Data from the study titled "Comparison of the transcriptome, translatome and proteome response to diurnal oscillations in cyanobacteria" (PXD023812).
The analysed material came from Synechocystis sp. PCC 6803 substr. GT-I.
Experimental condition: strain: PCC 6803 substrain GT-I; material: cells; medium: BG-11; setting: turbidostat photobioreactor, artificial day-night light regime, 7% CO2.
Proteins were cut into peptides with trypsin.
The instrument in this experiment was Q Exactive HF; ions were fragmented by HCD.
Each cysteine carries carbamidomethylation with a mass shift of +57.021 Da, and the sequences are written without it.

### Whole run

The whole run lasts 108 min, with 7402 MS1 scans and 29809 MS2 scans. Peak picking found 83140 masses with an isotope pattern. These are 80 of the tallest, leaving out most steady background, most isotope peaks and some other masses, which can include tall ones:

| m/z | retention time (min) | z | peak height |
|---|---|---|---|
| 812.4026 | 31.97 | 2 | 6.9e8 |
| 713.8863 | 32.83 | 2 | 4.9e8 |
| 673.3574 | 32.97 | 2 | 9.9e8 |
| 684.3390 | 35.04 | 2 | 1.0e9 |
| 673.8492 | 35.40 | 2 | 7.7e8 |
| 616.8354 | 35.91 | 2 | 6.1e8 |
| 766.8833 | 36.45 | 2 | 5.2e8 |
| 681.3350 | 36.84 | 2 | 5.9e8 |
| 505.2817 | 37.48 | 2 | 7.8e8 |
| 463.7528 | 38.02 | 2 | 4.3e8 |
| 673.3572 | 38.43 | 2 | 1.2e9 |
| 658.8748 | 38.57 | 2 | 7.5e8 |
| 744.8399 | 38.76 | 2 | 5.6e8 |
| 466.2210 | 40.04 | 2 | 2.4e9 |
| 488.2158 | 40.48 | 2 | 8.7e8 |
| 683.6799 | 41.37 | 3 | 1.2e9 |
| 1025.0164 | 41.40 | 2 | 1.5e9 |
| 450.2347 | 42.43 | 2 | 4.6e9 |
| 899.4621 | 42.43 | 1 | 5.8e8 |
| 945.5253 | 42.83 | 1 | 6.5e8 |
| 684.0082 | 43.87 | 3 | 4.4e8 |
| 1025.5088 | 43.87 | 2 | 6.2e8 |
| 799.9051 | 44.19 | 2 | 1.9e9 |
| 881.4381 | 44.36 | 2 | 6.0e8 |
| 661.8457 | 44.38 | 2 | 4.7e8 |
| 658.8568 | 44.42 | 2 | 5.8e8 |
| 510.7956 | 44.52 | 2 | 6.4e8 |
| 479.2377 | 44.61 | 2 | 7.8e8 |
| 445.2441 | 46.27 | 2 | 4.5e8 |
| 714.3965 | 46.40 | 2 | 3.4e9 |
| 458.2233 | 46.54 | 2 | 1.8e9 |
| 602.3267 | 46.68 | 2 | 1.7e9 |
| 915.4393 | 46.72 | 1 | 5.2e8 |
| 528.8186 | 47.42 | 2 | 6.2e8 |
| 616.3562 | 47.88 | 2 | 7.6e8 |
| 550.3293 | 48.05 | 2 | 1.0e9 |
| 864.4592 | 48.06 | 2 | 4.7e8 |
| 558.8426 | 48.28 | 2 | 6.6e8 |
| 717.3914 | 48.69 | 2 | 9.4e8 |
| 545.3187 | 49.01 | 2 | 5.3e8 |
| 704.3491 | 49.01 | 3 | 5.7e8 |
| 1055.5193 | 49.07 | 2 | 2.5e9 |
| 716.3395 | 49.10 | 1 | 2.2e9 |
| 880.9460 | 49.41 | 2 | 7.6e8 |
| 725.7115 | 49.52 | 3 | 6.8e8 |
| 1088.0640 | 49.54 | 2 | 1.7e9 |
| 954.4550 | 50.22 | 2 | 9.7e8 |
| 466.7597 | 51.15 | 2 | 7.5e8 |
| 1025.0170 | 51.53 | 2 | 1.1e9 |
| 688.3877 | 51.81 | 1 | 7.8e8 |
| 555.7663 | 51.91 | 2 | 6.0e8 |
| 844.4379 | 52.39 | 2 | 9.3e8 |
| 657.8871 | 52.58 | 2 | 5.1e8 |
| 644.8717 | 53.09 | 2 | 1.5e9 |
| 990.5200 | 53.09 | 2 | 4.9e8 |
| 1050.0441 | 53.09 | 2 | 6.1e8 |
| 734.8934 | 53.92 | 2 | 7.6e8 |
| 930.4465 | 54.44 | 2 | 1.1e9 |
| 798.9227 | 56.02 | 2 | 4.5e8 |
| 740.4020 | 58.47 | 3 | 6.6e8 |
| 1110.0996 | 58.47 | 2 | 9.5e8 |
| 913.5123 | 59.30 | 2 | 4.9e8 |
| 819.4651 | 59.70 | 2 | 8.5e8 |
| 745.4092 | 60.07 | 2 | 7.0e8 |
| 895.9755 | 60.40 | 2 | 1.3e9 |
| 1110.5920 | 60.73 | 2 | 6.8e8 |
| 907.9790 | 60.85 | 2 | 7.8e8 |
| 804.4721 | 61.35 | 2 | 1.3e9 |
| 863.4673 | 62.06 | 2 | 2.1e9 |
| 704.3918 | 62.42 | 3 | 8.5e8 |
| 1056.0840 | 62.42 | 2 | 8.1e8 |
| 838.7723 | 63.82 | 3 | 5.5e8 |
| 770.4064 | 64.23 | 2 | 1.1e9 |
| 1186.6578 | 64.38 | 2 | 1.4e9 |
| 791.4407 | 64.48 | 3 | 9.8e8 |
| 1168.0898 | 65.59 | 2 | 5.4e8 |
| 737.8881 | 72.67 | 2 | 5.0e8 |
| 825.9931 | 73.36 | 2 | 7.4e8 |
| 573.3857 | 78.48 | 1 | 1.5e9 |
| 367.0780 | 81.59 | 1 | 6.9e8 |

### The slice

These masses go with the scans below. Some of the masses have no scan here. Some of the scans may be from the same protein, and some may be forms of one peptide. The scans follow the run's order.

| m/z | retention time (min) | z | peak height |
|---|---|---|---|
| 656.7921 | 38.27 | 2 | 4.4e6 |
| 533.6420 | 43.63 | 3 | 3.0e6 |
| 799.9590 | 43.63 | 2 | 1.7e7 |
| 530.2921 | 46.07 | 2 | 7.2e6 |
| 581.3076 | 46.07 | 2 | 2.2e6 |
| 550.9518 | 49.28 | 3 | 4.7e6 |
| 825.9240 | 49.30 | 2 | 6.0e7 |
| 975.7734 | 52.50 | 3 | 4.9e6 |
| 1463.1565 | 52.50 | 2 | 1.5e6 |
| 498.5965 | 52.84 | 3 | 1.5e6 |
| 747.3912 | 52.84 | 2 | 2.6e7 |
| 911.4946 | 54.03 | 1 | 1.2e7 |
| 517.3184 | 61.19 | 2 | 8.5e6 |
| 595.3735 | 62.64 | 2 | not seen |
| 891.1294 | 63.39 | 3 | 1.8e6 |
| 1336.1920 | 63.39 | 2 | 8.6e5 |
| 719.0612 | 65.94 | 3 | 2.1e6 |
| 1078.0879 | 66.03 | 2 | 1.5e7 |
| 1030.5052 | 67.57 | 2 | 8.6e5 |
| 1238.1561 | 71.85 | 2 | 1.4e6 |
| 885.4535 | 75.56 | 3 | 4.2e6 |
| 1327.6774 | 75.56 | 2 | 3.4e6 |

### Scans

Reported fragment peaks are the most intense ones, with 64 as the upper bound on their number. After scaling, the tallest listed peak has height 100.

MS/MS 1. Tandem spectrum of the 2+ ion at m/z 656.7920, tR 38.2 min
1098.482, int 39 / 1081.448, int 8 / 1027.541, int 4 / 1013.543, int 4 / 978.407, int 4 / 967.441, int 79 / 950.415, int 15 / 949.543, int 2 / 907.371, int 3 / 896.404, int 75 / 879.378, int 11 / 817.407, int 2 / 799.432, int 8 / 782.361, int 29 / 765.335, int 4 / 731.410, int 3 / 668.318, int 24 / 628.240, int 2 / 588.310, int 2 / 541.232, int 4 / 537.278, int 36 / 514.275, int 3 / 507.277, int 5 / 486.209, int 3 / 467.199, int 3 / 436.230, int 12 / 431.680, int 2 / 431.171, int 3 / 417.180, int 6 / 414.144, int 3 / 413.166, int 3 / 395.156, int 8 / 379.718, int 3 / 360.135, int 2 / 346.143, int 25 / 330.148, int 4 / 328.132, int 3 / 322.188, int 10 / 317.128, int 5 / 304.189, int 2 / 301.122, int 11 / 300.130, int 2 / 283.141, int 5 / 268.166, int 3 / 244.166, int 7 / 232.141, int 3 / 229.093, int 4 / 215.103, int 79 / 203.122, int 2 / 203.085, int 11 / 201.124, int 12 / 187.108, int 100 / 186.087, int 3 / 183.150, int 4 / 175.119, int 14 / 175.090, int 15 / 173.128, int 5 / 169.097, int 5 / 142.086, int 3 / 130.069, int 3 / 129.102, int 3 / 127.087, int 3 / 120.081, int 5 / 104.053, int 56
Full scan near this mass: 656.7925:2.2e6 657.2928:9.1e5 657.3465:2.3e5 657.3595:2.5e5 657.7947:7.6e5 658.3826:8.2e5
Putative peptide: DVMANNMTNFR
Chance of being right: 99%
Other contenders: none
Protein: Probable phosphoketolase (slr0453, P74690)
Ions assigned:
187.11,a(2)
967.44,y(8)
215.10,b(2)
896.40,y(7)
104.05,imm M
1098.48,y(9)
537.28,y(4)
782.36,y(6)
346.14,b(3)
668.32,y(5)
175.09,internal MA-CO
950.42,y(8)-NH3
175.12,y(1)
436.23,y(3)
879.38,y(7)-NH3
203.09,internal MA
322.19,y(2)
1081.45,y(9)-NH3
417.18,b(4)
317.13,internal MAN
120.08,imm F
541.23,y(9)-NH3++
765.34,y(6)-NH3
229.09,internal NN
186.09,internal AN
431.17,internal MANN
328.13,b(3)-H2O
628.24,b(6)-NH3
300.13,internal ANN
360.14,internal NNM

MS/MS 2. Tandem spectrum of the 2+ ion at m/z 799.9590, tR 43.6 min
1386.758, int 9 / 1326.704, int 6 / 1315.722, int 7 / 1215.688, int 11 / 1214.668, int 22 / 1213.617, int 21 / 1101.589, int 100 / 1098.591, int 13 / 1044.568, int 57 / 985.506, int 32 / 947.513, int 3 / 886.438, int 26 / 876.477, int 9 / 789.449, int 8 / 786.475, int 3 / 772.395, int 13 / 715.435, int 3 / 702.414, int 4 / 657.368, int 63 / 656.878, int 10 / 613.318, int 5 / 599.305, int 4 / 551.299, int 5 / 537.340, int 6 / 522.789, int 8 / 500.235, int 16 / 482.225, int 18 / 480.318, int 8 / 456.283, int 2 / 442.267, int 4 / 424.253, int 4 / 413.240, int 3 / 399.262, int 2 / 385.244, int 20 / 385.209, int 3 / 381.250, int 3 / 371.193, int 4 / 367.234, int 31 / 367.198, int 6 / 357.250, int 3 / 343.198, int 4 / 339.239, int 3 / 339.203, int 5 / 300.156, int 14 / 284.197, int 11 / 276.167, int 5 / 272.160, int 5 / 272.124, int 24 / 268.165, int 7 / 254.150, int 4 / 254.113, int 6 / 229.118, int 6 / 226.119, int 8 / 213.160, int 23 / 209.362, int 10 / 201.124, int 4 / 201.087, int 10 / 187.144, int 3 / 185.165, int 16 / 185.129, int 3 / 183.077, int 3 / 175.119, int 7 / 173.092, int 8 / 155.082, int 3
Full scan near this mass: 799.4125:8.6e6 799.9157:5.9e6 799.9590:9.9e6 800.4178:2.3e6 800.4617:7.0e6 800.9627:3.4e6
Putative peptide: IVATIGPASSSVEVIR
Chance of being right: 99%
Other contenders: none
Protein: Pyruvate kinase 1 (pyk1, Q55863)
Ions assigned:
1101.59,y(11)
1044.57,y(10)
367.23,b(4)-H2O
213.16,b(2)
1214.67,y(12)
385.24,b(4)
185.17,a(2)
284.20,b(3)
876.48,y(8)
1386.76,y(14)
480.32,b(5)-H2O
173.09,internal AT
789.45,y(7)
522.79,y(10)++
226.12,internal GPA
268.17,internal IGP
175.12,y(1)
1315.72,y(13)
537.34,b(6)-H2O
229.12,internal VE
551.30,y(11)++
339.20,internal IGPA
272.16,internal VAT
254.15,internal VAT-H2O
702.41,y(6)
343.20,internal ATIG
201.12,internal VE-CO
357.25,a(4)
155.08,internal GP
947.51,y(9)
Probable co-eluting peptide: EAALDIVNDPNGITR [z=2] - b(2) 201.09, b(3) 272.12, y(2) 276.17, b(4) 385.21, b(5) 500.24, b(6) 613.32, y(6) 657.37, y(7) 772.40, y(8) 886.44, y(9) 985.51, y(10) 1098.59, y(11) 1213.62, y(12) 1326.70

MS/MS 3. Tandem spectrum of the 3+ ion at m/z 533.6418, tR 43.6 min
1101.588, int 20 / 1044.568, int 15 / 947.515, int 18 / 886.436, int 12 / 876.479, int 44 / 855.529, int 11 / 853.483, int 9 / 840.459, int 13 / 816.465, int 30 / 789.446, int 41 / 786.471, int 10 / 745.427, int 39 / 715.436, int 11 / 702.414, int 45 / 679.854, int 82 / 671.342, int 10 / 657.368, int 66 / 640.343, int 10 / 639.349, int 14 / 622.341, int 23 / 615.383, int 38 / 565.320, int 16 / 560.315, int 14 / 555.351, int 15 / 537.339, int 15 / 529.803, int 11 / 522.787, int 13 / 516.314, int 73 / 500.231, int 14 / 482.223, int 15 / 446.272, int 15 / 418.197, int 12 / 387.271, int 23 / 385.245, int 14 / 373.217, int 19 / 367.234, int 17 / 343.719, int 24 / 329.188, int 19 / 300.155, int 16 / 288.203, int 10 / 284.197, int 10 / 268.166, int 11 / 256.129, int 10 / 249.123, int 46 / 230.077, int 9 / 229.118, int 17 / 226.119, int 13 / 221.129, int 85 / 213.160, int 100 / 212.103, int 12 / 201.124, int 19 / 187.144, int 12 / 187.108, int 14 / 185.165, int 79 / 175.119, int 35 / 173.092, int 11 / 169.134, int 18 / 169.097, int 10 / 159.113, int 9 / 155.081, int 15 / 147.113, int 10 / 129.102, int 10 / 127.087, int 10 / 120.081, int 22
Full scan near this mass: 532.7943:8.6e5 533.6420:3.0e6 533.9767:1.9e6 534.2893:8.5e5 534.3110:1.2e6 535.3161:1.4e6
The same neutral mass as scan 2, in a different charge state and at about the same time. Shared peaks include scan 2's y(1), y(6), y(7), y(8), y(9), y(10), y(10)++ and y(11).
Putative peptide: IVATIGPASSSVEVIR
Chance of being right: 99%
Other contenders: none
Protein: Pyruvate kinase 1 (pyk1, Q55863)
Ions assigned:
213.16,b(2)
185.17,a(2)
516.31,y(4)
702.41,y(6)
876.48,y(8)
789.45,y(7)
615.38,y(5)
175.12,y(1)
387.27,y(3)
1101.59,y(11)
201.12,internal VE-CO
947.52,y(9)
229.12,internal VE
367.23,b(4)-H2O
537.34,b(6)-H2O
155.08,internal GP
555.35,b(6)
1044.57,y(10)
187.11,internal SV
385.25,b(4)
226.12,internal GPA
522.79,y(10)++
268.17,internal IGP
173.09,internal AT
169.10,internal PA
256.13,internal PAS
288.20,y(2)
284.20,b(3)
127.09,internal GP-CO
159.11,internal SV-CO

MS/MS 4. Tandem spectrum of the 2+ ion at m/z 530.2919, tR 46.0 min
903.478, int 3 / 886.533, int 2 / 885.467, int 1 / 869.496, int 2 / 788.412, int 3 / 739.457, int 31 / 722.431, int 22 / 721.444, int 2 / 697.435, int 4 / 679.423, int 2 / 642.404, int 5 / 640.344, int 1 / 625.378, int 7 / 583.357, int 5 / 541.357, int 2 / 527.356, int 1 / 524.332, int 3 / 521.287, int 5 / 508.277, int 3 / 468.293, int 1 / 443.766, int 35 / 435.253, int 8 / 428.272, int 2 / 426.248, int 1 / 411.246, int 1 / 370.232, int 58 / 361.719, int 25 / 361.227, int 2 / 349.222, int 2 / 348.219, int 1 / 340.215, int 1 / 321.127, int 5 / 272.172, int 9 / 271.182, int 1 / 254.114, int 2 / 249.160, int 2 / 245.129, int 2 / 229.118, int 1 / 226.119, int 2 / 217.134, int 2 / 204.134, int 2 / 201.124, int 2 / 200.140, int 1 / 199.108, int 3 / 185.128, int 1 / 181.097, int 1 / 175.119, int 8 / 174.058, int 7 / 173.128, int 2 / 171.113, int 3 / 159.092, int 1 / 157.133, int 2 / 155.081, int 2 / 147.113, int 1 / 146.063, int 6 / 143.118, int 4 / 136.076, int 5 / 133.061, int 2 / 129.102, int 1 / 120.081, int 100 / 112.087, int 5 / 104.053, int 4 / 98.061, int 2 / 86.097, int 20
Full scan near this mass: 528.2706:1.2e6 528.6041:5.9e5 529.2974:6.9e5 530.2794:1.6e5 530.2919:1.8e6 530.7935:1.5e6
Putative peptide: (+42.01)-MFPTIRPR
Chance of being right: 99%
Other contenders: none
Protein: Delta-aminolevulinic acid dehydratase (hemB, P77969)
Ions assigned:
120.08,imm F
370.23,y(6)++
443.77,y(7)++
739.46,y(6)
361.72,y(6)-NH3++
722.43,y(6)-NH3
86.10,imm L/I
272.17,y(2)
435.25,y(7)-NH3++
175.12,y(1)
625.38,y(5)-NH3
174.06,b(1)
146.06,a(1)
321.13,b(2)
521.29,precursor-H2O++
642.40,y(5)
112.09,imm R-NH3
104.05,imm M
171.11,internal PT-CO
199.11,internal PT
788.41,b(6)
524.33,y(4)-NH3
361.23,y(6)-H2O++
886.53,y(7)
245.13,internal FP
428.27,y(3)
869.50,y(7)-NH3
541.36,y(4)
721.44,y(6)-H2O
217.13,internal FP-CO
468.29,internal PTIR
271.18,y(4)++
885.47,b(7)
181.10,internal PT-H2O
411.25,y(3)-NH3

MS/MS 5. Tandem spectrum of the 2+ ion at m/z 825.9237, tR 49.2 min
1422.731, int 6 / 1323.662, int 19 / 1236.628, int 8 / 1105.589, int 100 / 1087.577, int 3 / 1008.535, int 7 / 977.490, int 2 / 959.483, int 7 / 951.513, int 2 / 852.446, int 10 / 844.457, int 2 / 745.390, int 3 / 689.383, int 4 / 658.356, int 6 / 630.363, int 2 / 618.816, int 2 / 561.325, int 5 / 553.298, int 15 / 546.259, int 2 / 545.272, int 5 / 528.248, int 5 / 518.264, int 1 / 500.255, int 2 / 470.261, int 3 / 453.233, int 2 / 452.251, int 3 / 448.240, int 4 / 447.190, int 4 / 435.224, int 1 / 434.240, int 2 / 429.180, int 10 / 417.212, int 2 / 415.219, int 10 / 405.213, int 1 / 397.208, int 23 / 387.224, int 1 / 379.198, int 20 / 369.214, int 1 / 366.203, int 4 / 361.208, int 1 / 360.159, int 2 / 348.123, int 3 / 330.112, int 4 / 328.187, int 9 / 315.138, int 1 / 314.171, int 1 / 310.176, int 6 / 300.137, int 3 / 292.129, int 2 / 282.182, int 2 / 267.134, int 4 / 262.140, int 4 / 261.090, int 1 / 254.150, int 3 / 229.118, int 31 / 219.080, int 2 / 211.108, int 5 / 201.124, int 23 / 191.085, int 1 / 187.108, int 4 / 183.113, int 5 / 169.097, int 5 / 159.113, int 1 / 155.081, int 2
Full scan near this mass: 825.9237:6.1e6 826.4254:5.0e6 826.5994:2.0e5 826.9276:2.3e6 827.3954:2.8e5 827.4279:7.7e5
Putative peptide: EVVSMPGVYQLSVDK
Chance of being right: 99%
Other contenders: none
Protein: Delta-aminolevulinic acid dehydratase (hemB, P77969)
Ions assigned:
1105.59,y(10)
229.12,b(2)
397.21,b(4)-H2O
201.12,a(2)
1323.66,y(12)
553.30,y(10)++
852.45,y(7)
415.22,b(4)
328.19,b(3)
1236.63,y(11)
1008.54,y(9)
310.18,b(3)-H2O
1422.73,y(13)
658.36,internal PGVYQL
528.25,b(5)-H2O
211.11,b(2)-H2O
561.33,y(5)
545.27,internal PGVYQ
169.10,internal VS-H2O
187.11,internal VS
448.24,y(4)
689.38,y(6)
262.14,y(2)
254.15,internal PGV
1087.58,y(10)-H2O
618.82,y(11)++
417.21,internal PGVY
292.13,internal YQ
155.08,internal PG
951.51,y(8)
219.08,internal SM
546.26,b(5)
361.21,y(3)
159.11,internal VS-CO
191.09,internal SM-CO
518.26,a(5)
387.22,a(4)
405.21,internal YQL

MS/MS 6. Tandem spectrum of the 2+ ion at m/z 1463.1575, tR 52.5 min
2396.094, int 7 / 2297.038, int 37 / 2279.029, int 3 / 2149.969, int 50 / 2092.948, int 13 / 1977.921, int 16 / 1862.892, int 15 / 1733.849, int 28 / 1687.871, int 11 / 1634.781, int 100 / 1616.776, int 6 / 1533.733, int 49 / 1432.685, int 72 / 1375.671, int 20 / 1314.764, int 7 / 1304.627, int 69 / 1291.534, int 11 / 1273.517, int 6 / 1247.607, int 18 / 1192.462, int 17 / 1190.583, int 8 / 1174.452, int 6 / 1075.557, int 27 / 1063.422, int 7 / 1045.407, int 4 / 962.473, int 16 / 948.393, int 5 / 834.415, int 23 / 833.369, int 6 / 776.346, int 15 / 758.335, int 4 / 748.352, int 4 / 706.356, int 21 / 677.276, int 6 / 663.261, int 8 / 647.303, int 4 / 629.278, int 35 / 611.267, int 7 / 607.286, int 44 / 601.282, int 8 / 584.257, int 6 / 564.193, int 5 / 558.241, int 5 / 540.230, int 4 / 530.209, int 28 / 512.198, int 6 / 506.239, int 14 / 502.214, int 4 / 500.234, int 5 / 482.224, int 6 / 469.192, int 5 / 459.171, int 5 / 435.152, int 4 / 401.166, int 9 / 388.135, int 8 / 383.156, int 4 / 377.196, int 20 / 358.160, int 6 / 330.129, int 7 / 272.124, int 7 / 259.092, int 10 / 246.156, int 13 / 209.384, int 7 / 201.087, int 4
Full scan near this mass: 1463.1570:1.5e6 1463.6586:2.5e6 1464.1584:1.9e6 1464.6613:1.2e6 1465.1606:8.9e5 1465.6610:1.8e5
Putative peptide: AAEEEVFGDDEVTTGAGGDLQQVTEMAR
Chance of being right: 99%
Other contenders: none
Protein: ATP-dependent zinc metalloprotease FtsH 2 (ftsH2, Q55700)
Ions assigned:
1634.78,y(16)
1432.69,y(14)
1304.63,y(12)
2149.97,y(21)
1533.73,y(15)
607.29,y(5)
2297.04,y(22)
629.28,b(6)
530.21,b(5)
1733.85,y(17)
1075.56,y(9)
834.42,y(7)
706.36,y(6)
377.20,y(3)
1375.67,y(13)
1247.61,y(11)
1192.46,b(11)
962.47,y(8)
1977.92,y(19)
776.35,b(7)
1862.89,y(18)
506.24,y(4)
246.16,y(2)
2092.95,y(20)
1291.53,b(12)
259.09,internal EE
401.17,b(4)
601.28,a(6)
1190.58,y(10)
388.14,internal EEE
1063.42,b(10)
2396.09,y(23)
330.13,internal AEE
611.27,b(6)-H2O
272.12,b(3)
1616.78,y(16)-H2O
512.20,b(5)-H2O
1273.52,b(12)-H2O
1174.45,b(11)-H2O
358.16,internal EEV
833.37,b(8)
459.17,internal AEEE
948.39,b(9)
201.09,internal AE
383.16,b(4)-H2O
435.15,internal FGDD
748.35,a(7)
1045.41,b(10)-H2O
502.21,a(5)
758.34,b(7)-H2O
2279.03,y(22)-H2O

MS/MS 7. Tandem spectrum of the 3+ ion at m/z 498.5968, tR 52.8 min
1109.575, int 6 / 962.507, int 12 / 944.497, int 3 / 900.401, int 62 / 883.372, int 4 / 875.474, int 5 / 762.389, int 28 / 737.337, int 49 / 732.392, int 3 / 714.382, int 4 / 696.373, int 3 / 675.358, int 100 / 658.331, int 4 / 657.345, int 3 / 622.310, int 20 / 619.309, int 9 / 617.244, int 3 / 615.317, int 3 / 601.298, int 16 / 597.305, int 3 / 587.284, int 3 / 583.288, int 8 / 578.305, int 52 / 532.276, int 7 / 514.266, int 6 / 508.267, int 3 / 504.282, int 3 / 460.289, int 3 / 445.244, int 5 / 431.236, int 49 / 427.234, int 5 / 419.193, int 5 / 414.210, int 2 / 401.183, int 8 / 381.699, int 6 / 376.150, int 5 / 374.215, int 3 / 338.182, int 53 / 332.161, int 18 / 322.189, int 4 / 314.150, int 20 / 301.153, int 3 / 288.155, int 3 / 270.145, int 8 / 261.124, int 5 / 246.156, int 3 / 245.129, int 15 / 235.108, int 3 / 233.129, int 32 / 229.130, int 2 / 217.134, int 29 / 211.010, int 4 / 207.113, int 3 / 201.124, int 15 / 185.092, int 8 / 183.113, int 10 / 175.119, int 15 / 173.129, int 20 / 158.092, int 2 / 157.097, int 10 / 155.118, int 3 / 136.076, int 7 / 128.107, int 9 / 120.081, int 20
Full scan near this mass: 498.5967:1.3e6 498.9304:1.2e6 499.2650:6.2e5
Putative peptide: VTSPFSLSPFGQAR
Chance of being right: 99%
Other contenders: none
Protein: Probable phosphoketolase (slr0453, P74690)
Ions assigned:
675.36,y(6)
338.18,y(6)++
578.31,y(5)
431.24,y(4)
217.13,internal PF-CO
762.39,y(7)
120.08,imm F
173.13,a(2)
314.15,internal SPF-H2O
332.16,internal SPF
601.30,b(6)-H2O
201.12,b(2)
175.12,y(1)
245.13,internal PF
962.51,y(9)
157.10,internal SP-CO
183.11,b(2)-H2O
619.31,b(6)
270.15,b(3)-H2O
185.09,internal SP
532.28,b(5)
381.70,y(7)++
1109.58,y(10)
514.27,b(5)-H2O
419.19,internal SPFS
445.24,internal PFSL
875.47,y(8)
658.33,y(6)-NH3
714.38,b(7)-H2O
732.39,b(7)
374.22,y(3)
944.50,y(9)-H2O
288.16,b(3)
246.16,y(2)
235.11,internal FS
504.28,a(5)
207.11,internal FS-CO
414.21,y(4)-NH3
158.09,y(1)-NH3
229.13,y(2)-NH3

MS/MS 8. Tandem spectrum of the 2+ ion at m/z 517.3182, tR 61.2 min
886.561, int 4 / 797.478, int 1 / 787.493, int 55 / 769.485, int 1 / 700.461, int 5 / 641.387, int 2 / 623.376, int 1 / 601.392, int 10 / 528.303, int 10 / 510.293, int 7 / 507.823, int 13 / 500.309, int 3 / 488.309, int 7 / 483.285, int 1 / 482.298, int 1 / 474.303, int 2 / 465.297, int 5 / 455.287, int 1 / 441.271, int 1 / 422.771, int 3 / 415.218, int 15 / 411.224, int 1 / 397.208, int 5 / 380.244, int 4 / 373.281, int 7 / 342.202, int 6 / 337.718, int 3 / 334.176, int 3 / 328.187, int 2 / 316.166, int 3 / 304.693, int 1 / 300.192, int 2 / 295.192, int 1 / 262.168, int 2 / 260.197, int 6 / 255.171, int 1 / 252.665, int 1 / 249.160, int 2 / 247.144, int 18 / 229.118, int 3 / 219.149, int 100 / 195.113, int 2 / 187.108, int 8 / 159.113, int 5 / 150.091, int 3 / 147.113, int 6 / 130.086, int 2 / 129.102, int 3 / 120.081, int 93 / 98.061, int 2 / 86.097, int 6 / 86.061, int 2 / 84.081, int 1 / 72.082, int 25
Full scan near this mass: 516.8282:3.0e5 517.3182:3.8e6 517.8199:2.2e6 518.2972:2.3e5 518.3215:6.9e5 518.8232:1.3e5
Putative peptide: FVSVIDLLK
Chance of being right: 99%
Other contenders: none
Protein: Probable phosphoketolase (slr0453, P74690)
Ions assigned:
219.15,a(2)
120.08,imm F
787.49,y(7)
72.08,imm V
247.14,b(2)
415.22,internal SVID
601.39,y(5)
187.11,internal VS
373.28,y(3)
488.31,y(4)
86.10,imm L/I
147.11,y(1)
342.20,internal IDL
260.20,y(2)
159.11,internal VS-CO
700.46,y(6)
886.56,y(8)
316.17,b(3)-H2O
334.18,b(3)
229.12,internal ID
129.10,y(1)-H2O
328.19,internal VID
300.19,internal SVI
130.09,y(1)-NH3
441.27,internal VIDL
769.49,y(7)-H2O
455.29,internal IDLL
84.08,imm K-NH3

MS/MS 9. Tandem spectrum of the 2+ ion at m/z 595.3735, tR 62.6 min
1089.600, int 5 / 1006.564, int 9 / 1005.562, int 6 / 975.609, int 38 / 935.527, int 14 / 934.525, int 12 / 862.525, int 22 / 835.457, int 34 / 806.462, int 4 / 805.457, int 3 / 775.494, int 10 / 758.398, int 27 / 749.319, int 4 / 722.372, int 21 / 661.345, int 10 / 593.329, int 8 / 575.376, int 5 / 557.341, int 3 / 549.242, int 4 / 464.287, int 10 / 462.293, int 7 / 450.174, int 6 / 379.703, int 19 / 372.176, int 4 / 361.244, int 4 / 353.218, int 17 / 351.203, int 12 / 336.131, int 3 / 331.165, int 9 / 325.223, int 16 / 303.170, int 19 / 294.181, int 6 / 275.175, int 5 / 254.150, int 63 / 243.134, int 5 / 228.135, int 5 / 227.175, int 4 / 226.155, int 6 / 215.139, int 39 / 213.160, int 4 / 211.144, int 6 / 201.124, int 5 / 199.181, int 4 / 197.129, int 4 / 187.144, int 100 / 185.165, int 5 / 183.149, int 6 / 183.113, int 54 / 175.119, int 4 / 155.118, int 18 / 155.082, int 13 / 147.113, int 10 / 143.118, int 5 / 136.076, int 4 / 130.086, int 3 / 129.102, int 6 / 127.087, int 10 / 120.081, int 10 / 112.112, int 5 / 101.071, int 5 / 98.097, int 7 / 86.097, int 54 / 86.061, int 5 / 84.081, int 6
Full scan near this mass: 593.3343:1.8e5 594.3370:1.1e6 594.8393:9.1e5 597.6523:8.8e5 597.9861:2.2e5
Putative peptide: TILSSLLTTLK
Chance of being right: 99%
Other contenders: none
Protein: Serine/threonine-protein kinase D (spkD, P54735)
Ions assigned:
187.14,a(2)
86.10,imm L/I
215.14,b(2)
975.61,y(9)
862.53,y(8)
775.49,y(7)
147.11,y(1)
462.29,y(4)
129.10,y(1)-H2O
84.08,imm K-NH3
575.38,y(5)
361.24,y(3)
197.13,b(2)-H2O
130.09,y(1)-NH3

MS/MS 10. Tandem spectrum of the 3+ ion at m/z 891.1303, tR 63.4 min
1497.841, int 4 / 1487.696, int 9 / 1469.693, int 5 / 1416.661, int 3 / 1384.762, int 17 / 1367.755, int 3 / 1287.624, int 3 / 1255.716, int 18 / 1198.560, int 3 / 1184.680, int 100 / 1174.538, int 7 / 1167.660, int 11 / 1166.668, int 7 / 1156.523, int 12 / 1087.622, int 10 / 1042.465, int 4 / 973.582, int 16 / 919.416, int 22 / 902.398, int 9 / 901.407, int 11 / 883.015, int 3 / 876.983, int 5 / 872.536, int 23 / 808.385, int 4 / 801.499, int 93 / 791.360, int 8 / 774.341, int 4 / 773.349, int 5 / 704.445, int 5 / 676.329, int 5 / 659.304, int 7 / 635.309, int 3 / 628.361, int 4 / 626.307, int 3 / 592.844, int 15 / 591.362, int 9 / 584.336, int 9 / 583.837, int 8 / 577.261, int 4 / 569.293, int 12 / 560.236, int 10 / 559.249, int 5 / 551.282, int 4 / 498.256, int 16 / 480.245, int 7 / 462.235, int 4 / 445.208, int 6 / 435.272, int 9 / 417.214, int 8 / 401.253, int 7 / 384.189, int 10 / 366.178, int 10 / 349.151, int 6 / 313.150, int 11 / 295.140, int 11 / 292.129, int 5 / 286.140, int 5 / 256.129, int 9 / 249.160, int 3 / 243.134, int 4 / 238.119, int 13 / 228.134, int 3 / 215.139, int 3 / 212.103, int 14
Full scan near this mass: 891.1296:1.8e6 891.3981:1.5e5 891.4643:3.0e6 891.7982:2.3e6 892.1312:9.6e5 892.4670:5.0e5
Putative peptide: QYGIDVDQPGTIEAPNTAPLGVFLR
Chance of being right: 99%
Other contenders: none
Protein: Probable phosphoketolase (slr0453, P74690)
Ions assigned:
1184.68,y(11)
801.50,y(7)
872.54,y(8)
919.42,b(8)
1255.72,y(12)
1384.76,y(13)
498.26,internal PGTIE
973.58,y(9)
592.84,y(11)++
212.10,internal PN
238.12,internal PGT-H2O
1156.52,b(11)-H2O
569.29,internal PGTIEA
295.14,internal PNT-H2O
313.15,internal PNT
1167.66,y(11)-NH3
901.41,b(8)-H2O
560.24,b(5)-NH3
1087.62,y(10)
384.19,internal QPGT
584.34,y(11)-NH3++
1487.70,b(14)
435.27,y(3)
256.13,internal PGT
902.40,b(8)-NH3
591.36,y(5)
583.84,y(11)-H2O++
791.36,b(7)
1166.67,y(11)-H2O
1174.54,b(11)
401.25,y(7)++
659.30,b(6)-NH3
445.21,b(4)-NH3
349.15,b(3)
876.98,y(17)++
773.35,b(7)-H2O
704.45,y(6)
292.13,b(2)
1469.69,b(14)-H2O
676.33,b(6)
286.14,internal GID
559.25,b(5)-H2O
462.24,b(4)
243.13,internal IE
577.26,b(5)
1497.84,y(14)
628.36,y(12)++
1416.66,b(13)
1287.62,b(12)
215.14,internal TI

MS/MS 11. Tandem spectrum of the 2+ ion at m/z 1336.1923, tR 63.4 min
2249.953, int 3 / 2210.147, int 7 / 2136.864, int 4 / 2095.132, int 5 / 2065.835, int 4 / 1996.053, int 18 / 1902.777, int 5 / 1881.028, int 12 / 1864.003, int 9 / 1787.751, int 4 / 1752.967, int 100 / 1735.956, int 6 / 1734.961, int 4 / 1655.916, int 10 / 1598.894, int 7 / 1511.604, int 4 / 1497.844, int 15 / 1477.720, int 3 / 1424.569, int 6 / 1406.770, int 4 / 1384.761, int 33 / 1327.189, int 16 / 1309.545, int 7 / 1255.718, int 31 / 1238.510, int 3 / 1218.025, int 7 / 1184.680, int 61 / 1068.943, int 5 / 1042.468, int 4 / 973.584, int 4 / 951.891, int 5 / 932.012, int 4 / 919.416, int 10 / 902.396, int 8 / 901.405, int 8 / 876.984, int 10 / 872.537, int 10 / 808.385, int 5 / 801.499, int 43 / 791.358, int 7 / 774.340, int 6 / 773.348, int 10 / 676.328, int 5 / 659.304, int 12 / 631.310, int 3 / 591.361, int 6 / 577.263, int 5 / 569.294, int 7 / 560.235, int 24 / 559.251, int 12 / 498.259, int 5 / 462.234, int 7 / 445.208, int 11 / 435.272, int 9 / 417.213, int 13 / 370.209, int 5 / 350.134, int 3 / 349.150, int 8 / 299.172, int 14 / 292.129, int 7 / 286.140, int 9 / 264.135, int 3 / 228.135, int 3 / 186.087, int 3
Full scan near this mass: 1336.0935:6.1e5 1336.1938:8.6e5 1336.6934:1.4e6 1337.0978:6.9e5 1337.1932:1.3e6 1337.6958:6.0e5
The same neutral mass as scan 10, in a different charge state and at about the same time. The peaks in common include scan 10's y(7), y(8), y(9), y(11), y(12), y(13), y(14) and y(17)++.
Putative peptide: QYGIDVDQPGTIEAPNTAPLGVFLR
Chance of being right: 99%
Other contenders: none
Protein: Probable phosphoketolase (slr0453, P74690)
Ions assigned:
1752.97,y(17)
1184.68,y(11)
801.50,y(7)
1384.76,y(13)
1255.72,y(12)
560.24,b(5)-NH3
1996.05,y(19)
1327.19,precursor-H2O++
1497.84,y(14)
1881.03,y(18)
659.30,b(6)-NH3
559.25,b(5)-H2O
445.21,b(4)-NH3
773.35,b(7)-H2O
919.42,b(8)
876.98,y(17)++
872.54,y(8)
1655.92,y(16)
435.27,y(3)
286.14,internal GID
1864.00,y(18)-NH3
349.15,b(3)
902.40,b(8)-NH3
901.41,b(8)-H2O
791.36,b(7)
2210.15,y(21)
462.23,b(4)
292.13,b(2)
1598.89,y(15)
569.29,internal PGTIEA
1735.96,y(17)-H2O 13C
591.36,y(5)
2095.13,y(20)
577.26,b(5)
676.33,b(6)
498.26,internal PGTIE
973.58,y(9)
932.01,y(18)-H2O++
1734.96,y(17)-H2O
264.14,a(2)

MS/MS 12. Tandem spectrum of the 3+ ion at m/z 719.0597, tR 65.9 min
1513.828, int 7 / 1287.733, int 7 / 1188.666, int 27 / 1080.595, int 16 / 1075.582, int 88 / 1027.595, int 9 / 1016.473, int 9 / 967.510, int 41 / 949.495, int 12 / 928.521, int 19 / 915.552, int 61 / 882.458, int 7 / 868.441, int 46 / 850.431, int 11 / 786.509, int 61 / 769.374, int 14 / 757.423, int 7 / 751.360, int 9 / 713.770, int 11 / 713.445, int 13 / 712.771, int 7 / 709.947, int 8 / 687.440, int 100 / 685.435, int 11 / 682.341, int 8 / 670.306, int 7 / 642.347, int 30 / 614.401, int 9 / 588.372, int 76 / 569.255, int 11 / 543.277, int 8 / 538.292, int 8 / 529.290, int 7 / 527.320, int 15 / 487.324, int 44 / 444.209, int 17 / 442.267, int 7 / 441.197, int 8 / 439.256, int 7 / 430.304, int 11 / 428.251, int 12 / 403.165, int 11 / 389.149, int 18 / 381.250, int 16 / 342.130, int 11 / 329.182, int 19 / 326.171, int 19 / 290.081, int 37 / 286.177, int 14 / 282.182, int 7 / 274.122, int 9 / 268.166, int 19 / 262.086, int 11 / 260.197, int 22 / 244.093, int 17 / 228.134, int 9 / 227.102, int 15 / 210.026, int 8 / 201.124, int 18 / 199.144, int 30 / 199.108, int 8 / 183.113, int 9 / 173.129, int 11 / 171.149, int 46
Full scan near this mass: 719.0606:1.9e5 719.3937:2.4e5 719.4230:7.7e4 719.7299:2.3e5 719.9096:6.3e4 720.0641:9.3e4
Putative peptide: VVSIQDPEVICEVVTGGILK
Chance of being right: 99%
Other contenders: none
Protein: Pyruvate kinase 1 (pyk1, Q55863)
Ions assigned:
687.44,y(7)
1075.58,y(10)
588.37,y(6)
915.55,y(9)
786.51,y(8)
868.44,b(8)
171.15,a(2)
487.32,y(5)
967.51,b(9)
290.08,internal CE
199.14,b(2)
642.35,b(6)
1188.67,y(11)
260.20,y(2)
326.17,internal PEV
329.18,internal SIQ
268.17,b(3)-H2O
201.12,internal SI
389.15,internal CEV
244.09,internal QD
444.21,internal SIQD
381.25,b(4)-H2O
1080.60,b(10)
527.32,b(5)
227.10,internal PE
286.18,b(3)
428.25,internal VSIQ
949.50,b(9)-H2O
262.09,internal CE-CO
430.30,y(4)
173.13,internal SI-CO
850.43,b(8)-H2O
342.13,internal DPE
403.17,internal ICE
274.12,internal IC
183.11,internal SI-H2O
228.13,internal GGI
199.11,internal PE-CO
441.20,internal DPEV
538.29,y(10)++
757.42,y(14)++
1513.83,y(14)
1287.73,y(12)
439.26,internal PEVI
529.29,y(10)-H2O++

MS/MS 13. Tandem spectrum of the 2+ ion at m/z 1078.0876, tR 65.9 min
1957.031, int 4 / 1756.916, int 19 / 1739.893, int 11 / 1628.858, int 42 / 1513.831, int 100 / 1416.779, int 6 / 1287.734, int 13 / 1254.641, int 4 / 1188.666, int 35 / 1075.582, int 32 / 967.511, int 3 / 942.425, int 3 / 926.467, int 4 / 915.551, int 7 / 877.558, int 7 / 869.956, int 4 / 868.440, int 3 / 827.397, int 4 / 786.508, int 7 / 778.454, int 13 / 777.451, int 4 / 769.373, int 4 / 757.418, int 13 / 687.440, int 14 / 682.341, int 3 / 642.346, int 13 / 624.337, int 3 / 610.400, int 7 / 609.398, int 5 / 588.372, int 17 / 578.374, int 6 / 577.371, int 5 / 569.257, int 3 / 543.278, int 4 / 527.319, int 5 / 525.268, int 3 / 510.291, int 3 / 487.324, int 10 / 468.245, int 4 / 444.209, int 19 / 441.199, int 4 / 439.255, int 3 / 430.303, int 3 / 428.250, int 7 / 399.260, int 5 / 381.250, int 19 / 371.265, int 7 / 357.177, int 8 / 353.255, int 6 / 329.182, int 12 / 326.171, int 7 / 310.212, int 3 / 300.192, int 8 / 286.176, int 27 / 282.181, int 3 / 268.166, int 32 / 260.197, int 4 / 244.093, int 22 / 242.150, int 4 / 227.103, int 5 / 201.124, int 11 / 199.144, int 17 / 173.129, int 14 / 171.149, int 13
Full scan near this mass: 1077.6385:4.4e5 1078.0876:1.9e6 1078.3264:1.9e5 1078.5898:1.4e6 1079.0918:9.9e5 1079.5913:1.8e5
The same neutral mass as scan 12, at another charge and at about the same time. Shared peaks include that scan's y(7), y(8), y(9), y(10), y(11), y(12), y(14) and y(14)++.
Putative peptide: VVSIQDPEVICEVVTGGILK
Chance of being right: 99%
Other contenders: none
Protein: Pyruvate kinase 1 (pyk1, Q55863)
Ions assigned:
1513.83,y(14)
1628.86,y(15)
1188.67,y(11)
268.17,b(3)-H2O
1075.58,y(10)
286.18,b(3)
244.09,internal QD
381.25,b(4)-H2O
1756.92,y(16)
444.21,internal SIQD
199.14,b(2)
588.37,y(6)
687.44,y(7)
173.13,internal SI-CO
757.42,y(14)++
171.15,a(2)
642.35,b(6)
1287.73,y(12)
329.18,internal SIQ
1739.89,y(16)-NH3
201.12,internal SI
487.32,y(5)
357.18,internal IQD
300.19,internal VSI
371.27,a(4)
326.17,internal PEV
786.51,y(8)
915.55,y(9)
428.25,internal VSIQ
1416.78,y(13)
399.26,b(4)
527.32,b(5)
227.10,internal PE
869.96,y(16)-H2O++
260.20,y(2)
242.15,internal IQ
1957.03,y(18)
441.20,internal DPEV
624.34,b(6)-H2O
967.51,b(9)
868.44,b(8)
510.29,b(5)-NH3
439.26,internal PEVI
282.18,internal VSI-H2O
430.30,y(4)

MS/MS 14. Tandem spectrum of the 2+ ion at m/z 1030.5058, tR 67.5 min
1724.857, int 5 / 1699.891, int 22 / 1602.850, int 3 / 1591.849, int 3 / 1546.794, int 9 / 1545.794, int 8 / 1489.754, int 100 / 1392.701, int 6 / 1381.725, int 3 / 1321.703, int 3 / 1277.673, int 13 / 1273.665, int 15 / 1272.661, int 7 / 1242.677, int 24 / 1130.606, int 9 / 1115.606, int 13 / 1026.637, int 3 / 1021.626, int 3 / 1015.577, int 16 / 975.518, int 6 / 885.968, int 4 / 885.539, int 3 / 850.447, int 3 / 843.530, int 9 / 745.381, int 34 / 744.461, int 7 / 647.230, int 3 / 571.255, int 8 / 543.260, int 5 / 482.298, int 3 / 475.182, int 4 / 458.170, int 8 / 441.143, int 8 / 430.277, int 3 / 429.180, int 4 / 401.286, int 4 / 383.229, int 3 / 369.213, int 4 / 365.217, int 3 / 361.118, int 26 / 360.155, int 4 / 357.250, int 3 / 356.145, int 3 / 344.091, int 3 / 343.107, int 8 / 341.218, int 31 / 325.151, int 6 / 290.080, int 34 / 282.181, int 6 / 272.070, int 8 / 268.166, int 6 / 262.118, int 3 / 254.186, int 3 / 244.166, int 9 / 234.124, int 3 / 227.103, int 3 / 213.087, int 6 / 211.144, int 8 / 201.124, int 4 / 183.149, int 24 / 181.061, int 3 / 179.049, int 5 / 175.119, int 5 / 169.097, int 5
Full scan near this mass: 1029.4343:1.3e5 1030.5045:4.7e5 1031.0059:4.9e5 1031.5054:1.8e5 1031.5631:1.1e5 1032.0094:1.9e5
Putative peptide: CQ(+0.98)APIPDFDGDVTLEILR
Chance of being right: 99%
Other contenders: none
Protein: Probable dihydroneopterin aldolase (folB, P74342)
Ions assigned:
1489.75,y(13)
290.08,b(2)
745.38,y(13)++
361.12,b(3)
183.15,internal PI-CO
1699.89,y(15)
1015.58,y(9)
1277.67,y(11)
1130.61,y(10)
843.53,y(7)
211.14,internal PI
272.07,b(2)-H2O
571.26,b(5)
458.17,b(4)
343.11,b(3)-H2O
441.14,b(4)-NH3
744.46,y(6)
1392.70,y(12)
282.18,internal API
213.09,internal PD
543.26,a(5)
175.12,y(1)
169.10,internal AP
885.97,y(16)++
201.12,internal VT
475.18,internal PDFD
360.16,internal PDF
401.29,y(3)
1602.85,y(14)
850.45,y(15)++
344.09,b(3)-NH3
647.23,internal PDFDGD

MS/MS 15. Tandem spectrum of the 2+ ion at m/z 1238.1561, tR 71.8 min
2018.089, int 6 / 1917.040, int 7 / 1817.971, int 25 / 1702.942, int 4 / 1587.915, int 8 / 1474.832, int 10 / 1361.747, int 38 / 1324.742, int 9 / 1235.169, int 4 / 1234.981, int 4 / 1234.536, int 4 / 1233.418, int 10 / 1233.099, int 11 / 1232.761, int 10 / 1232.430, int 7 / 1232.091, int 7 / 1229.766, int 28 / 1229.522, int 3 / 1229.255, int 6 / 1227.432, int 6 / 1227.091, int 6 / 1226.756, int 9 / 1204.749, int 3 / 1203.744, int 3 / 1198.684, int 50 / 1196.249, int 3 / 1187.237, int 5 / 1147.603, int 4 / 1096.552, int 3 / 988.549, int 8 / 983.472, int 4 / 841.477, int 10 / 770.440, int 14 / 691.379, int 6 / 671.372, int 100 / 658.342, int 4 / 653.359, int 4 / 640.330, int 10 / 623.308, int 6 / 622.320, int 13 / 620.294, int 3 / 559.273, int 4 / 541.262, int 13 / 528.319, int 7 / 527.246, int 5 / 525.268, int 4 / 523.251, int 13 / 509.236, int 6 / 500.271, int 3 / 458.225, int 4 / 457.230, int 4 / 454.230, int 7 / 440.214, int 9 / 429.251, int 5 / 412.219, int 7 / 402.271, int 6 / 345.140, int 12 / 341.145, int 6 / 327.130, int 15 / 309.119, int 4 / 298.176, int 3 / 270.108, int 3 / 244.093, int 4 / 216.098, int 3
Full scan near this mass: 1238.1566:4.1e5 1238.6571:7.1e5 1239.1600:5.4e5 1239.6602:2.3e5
Putative peptide: ENTLTVN(+0.98)DLIYPLFAVPGN(+0.98)AIAK
Chance of being right: 99%
Other contenders: none
Protein: Delta-aminolevulinic acid dehydratase (hemB, P77969)
Ions assigned:
671.37,y(7)
1198.68,y(12)
1361.75,y(13)
1817.97,y(17)
327.13,b(3)-H2O
770.44,y(8)
541.26,b(5)-H2O
345.14,b(3)
841.48,y(9)
640.33,b(6)-H2O
1474.83,y(14)
440.21,b(4)-H2O
1587.92,y(15)
988.55,y(10)
528.32,internal PLFAV
454.23,internal PGN(+0.98)AI
1917.04,y(18)
2018.09,y(19)
341.15,internal PGN(+0.98)A
402.27,y(4)
429.25,internal PLFA
983.47,b(9)-H2O
458.23,b(4)
457.23,internal N(+0.98)DLI
1702.94,y(16)
244.09,b(2)
525.27,internal PGN(+0.98)AIA
559.27,b(5)
658.34,b(6)
1096.55,b(10)-H2O
270.11,internal PGN(+0.98)
500.27,y(5)-NH3
216.10,a(2)

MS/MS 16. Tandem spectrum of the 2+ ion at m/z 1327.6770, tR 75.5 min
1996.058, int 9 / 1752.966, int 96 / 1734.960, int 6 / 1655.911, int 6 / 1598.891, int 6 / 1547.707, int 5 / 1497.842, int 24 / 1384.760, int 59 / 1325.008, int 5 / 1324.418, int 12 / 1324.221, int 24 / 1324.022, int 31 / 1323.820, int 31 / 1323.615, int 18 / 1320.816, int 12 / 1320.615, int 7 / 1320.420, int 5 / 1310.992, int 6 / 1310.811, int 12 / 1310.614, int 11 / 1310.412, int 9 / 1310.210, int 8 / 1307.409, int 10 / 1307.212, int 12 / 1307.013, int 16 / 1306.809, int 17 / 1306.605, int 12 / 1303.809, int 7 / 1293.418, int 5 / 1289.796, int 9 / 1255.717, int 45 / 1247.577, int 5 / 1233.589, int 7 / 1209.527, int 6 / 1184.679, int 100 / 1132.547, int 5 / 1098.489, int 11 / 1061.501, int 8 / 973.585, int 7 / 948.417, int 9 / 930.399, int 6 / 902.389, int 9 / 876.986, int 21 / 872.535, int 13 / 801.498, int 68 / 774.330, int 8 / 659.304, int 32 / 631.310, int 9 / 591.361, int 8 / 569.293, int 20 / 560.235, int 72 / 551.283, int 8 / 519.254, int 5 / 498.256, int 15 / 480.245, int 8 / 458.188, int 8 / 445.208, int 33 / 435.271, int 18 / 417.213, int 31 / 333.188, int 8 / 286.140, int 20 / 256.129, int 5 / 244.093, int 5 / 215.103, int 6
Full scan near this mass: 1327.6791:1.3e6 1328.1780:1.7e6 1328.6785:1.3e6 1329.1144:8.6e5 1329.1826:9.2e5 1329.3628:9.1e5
Relative to scan 10, the neutral mass is about 17.03 Da lighter. The peaks in common include that scan's y(7), y(8), y(9), y(11), y(12), y(13), y(14) and y(17)++. Shifted by that mass: scan 10's b(4) to 445.21, b(5) to 560.24, b(6) to 659.30, b(7) to 774.33, b(8) to 902.39.
Putative peptide: (-17.03)-QYGIDVDQPGTIEAPNTAPLGVFLR
Chance of being right: 99%
Other contenders: none
Protein: Probable phosphoketolase (slr0453, P74690)
Ions assigned:
1184.68,y(11)
1752.97,y(17)
560.24,b(5)
801.50,y(7)
1384.76,y(13)
1255.72,y(12)
445.21,b(4)
659.30,b(6)
417.21,a(4)
1497.84,y(14)
876.99,y(17)++
569.29,internal PGTIEA
286.14,internal GID
435.27,y(3)
498.26,internal PGTIE
872.54,y(8)
631.31,a(6)
1996.06,y(19)
902.39,b(8)
774.33,b(7)
591.36,y(5)
458.19,internal DVDQ
973.59,y(9)
215.10,internal DV
1655.91,y(16)
1734.96,y(17)-H2O
1598.89,y(15)
256.13,internal PGT
244.09,internal DQ

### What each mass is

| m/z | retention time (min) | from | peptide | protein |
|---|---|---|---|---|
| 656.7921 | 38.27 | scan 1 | DVMANNMTNFR | slr0453 |
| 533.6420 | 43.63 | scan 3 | IVATIGPASSSVEVIR | pyk1 |
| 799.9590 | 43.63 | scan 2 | IVATIGPASSSVEVIR | pyk1 |
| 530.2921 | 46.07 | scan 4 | (+42.01)-MFPTIRPR | hemB |
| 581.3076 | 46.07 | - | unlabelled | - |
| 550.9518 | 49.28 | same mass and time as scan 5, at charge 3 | EVVSMPGVYQLSVDK | hemB |
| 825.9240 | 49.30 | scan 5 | EVVSMPGVYQLSVDK | hemB |
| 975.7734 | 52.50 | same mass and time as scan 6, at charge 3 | AAEEEVFGDDEVTTGAGGDLQQVTEMAR | ftsH2 |
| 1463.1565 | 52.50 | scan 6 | AAEEEVFGDDEVTTGAGGDLQQVTEMAR | ftsH2 |
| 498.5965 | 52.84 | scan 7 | VTSPFSLSPFGQAR | slr0453 |
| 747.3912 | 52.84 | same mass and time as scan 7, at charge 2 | VTSPFSLSPFGQAR | slr0453 |
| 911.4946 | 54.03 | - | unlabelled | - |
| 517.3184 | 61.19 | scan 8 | FVSVIDLLK | slr0453 |
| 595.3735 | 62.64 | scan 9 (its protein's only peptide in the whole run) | TILSSLLTTLK | spkD (rests on one peptide) |
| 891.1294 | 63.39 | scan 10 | QYGIDVDQPGTIEAPNTAPLGVFLR | slr0453 |
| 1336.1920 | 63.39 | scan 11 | QYGIDVDQPGTIEAPNTAPLGVFLR | slr0453 |
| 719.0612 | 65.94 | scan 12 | VVSIQDPEVICEVVTGGILK | pyk1 |
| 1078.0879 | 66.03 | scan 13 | VVSIQDPEVICEVVTGGILK | pyk1 |
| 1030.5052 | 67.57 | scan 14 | CQ(+0.98)APIPDFDGDVTLEILR | folB |
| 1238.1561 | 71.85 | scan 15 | ENTLTVN(+0.98)DLIYPLFAVPGN(+0.98)AIAK | hemB |
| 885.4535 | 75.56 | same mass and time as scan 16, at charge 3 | (-17.03)-QYGIDVDQPGTIEAPNTAPLGVFLR | slr0453 |
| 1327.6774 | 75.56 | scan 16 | (-17.03)-QYGIDVDQPGTIEAPNTAPLGVFLR | slr0453 |

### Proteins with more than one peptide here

- Scans 1, 7, 8, 10, 11 and 16: 4 peptides of Probable phosphoketolase (slr0453, P74690). These scans cover residues 2-15, 396-431 and 669-677 of its 805 residues.
- Scans 2, 3, 12 and 13: 2 peptides of Pyruvate kinase 1 (pyk1, Q55863). These scans cover residues 20-35 and 147-166 of its 483 residues.
- Scans 4, 5 and 15: 3 peptides of Delta-aminolevulinic acid dehydratase (hemB, P77969). These scans cover residues 1-8 and 22-59 of its 327 residues.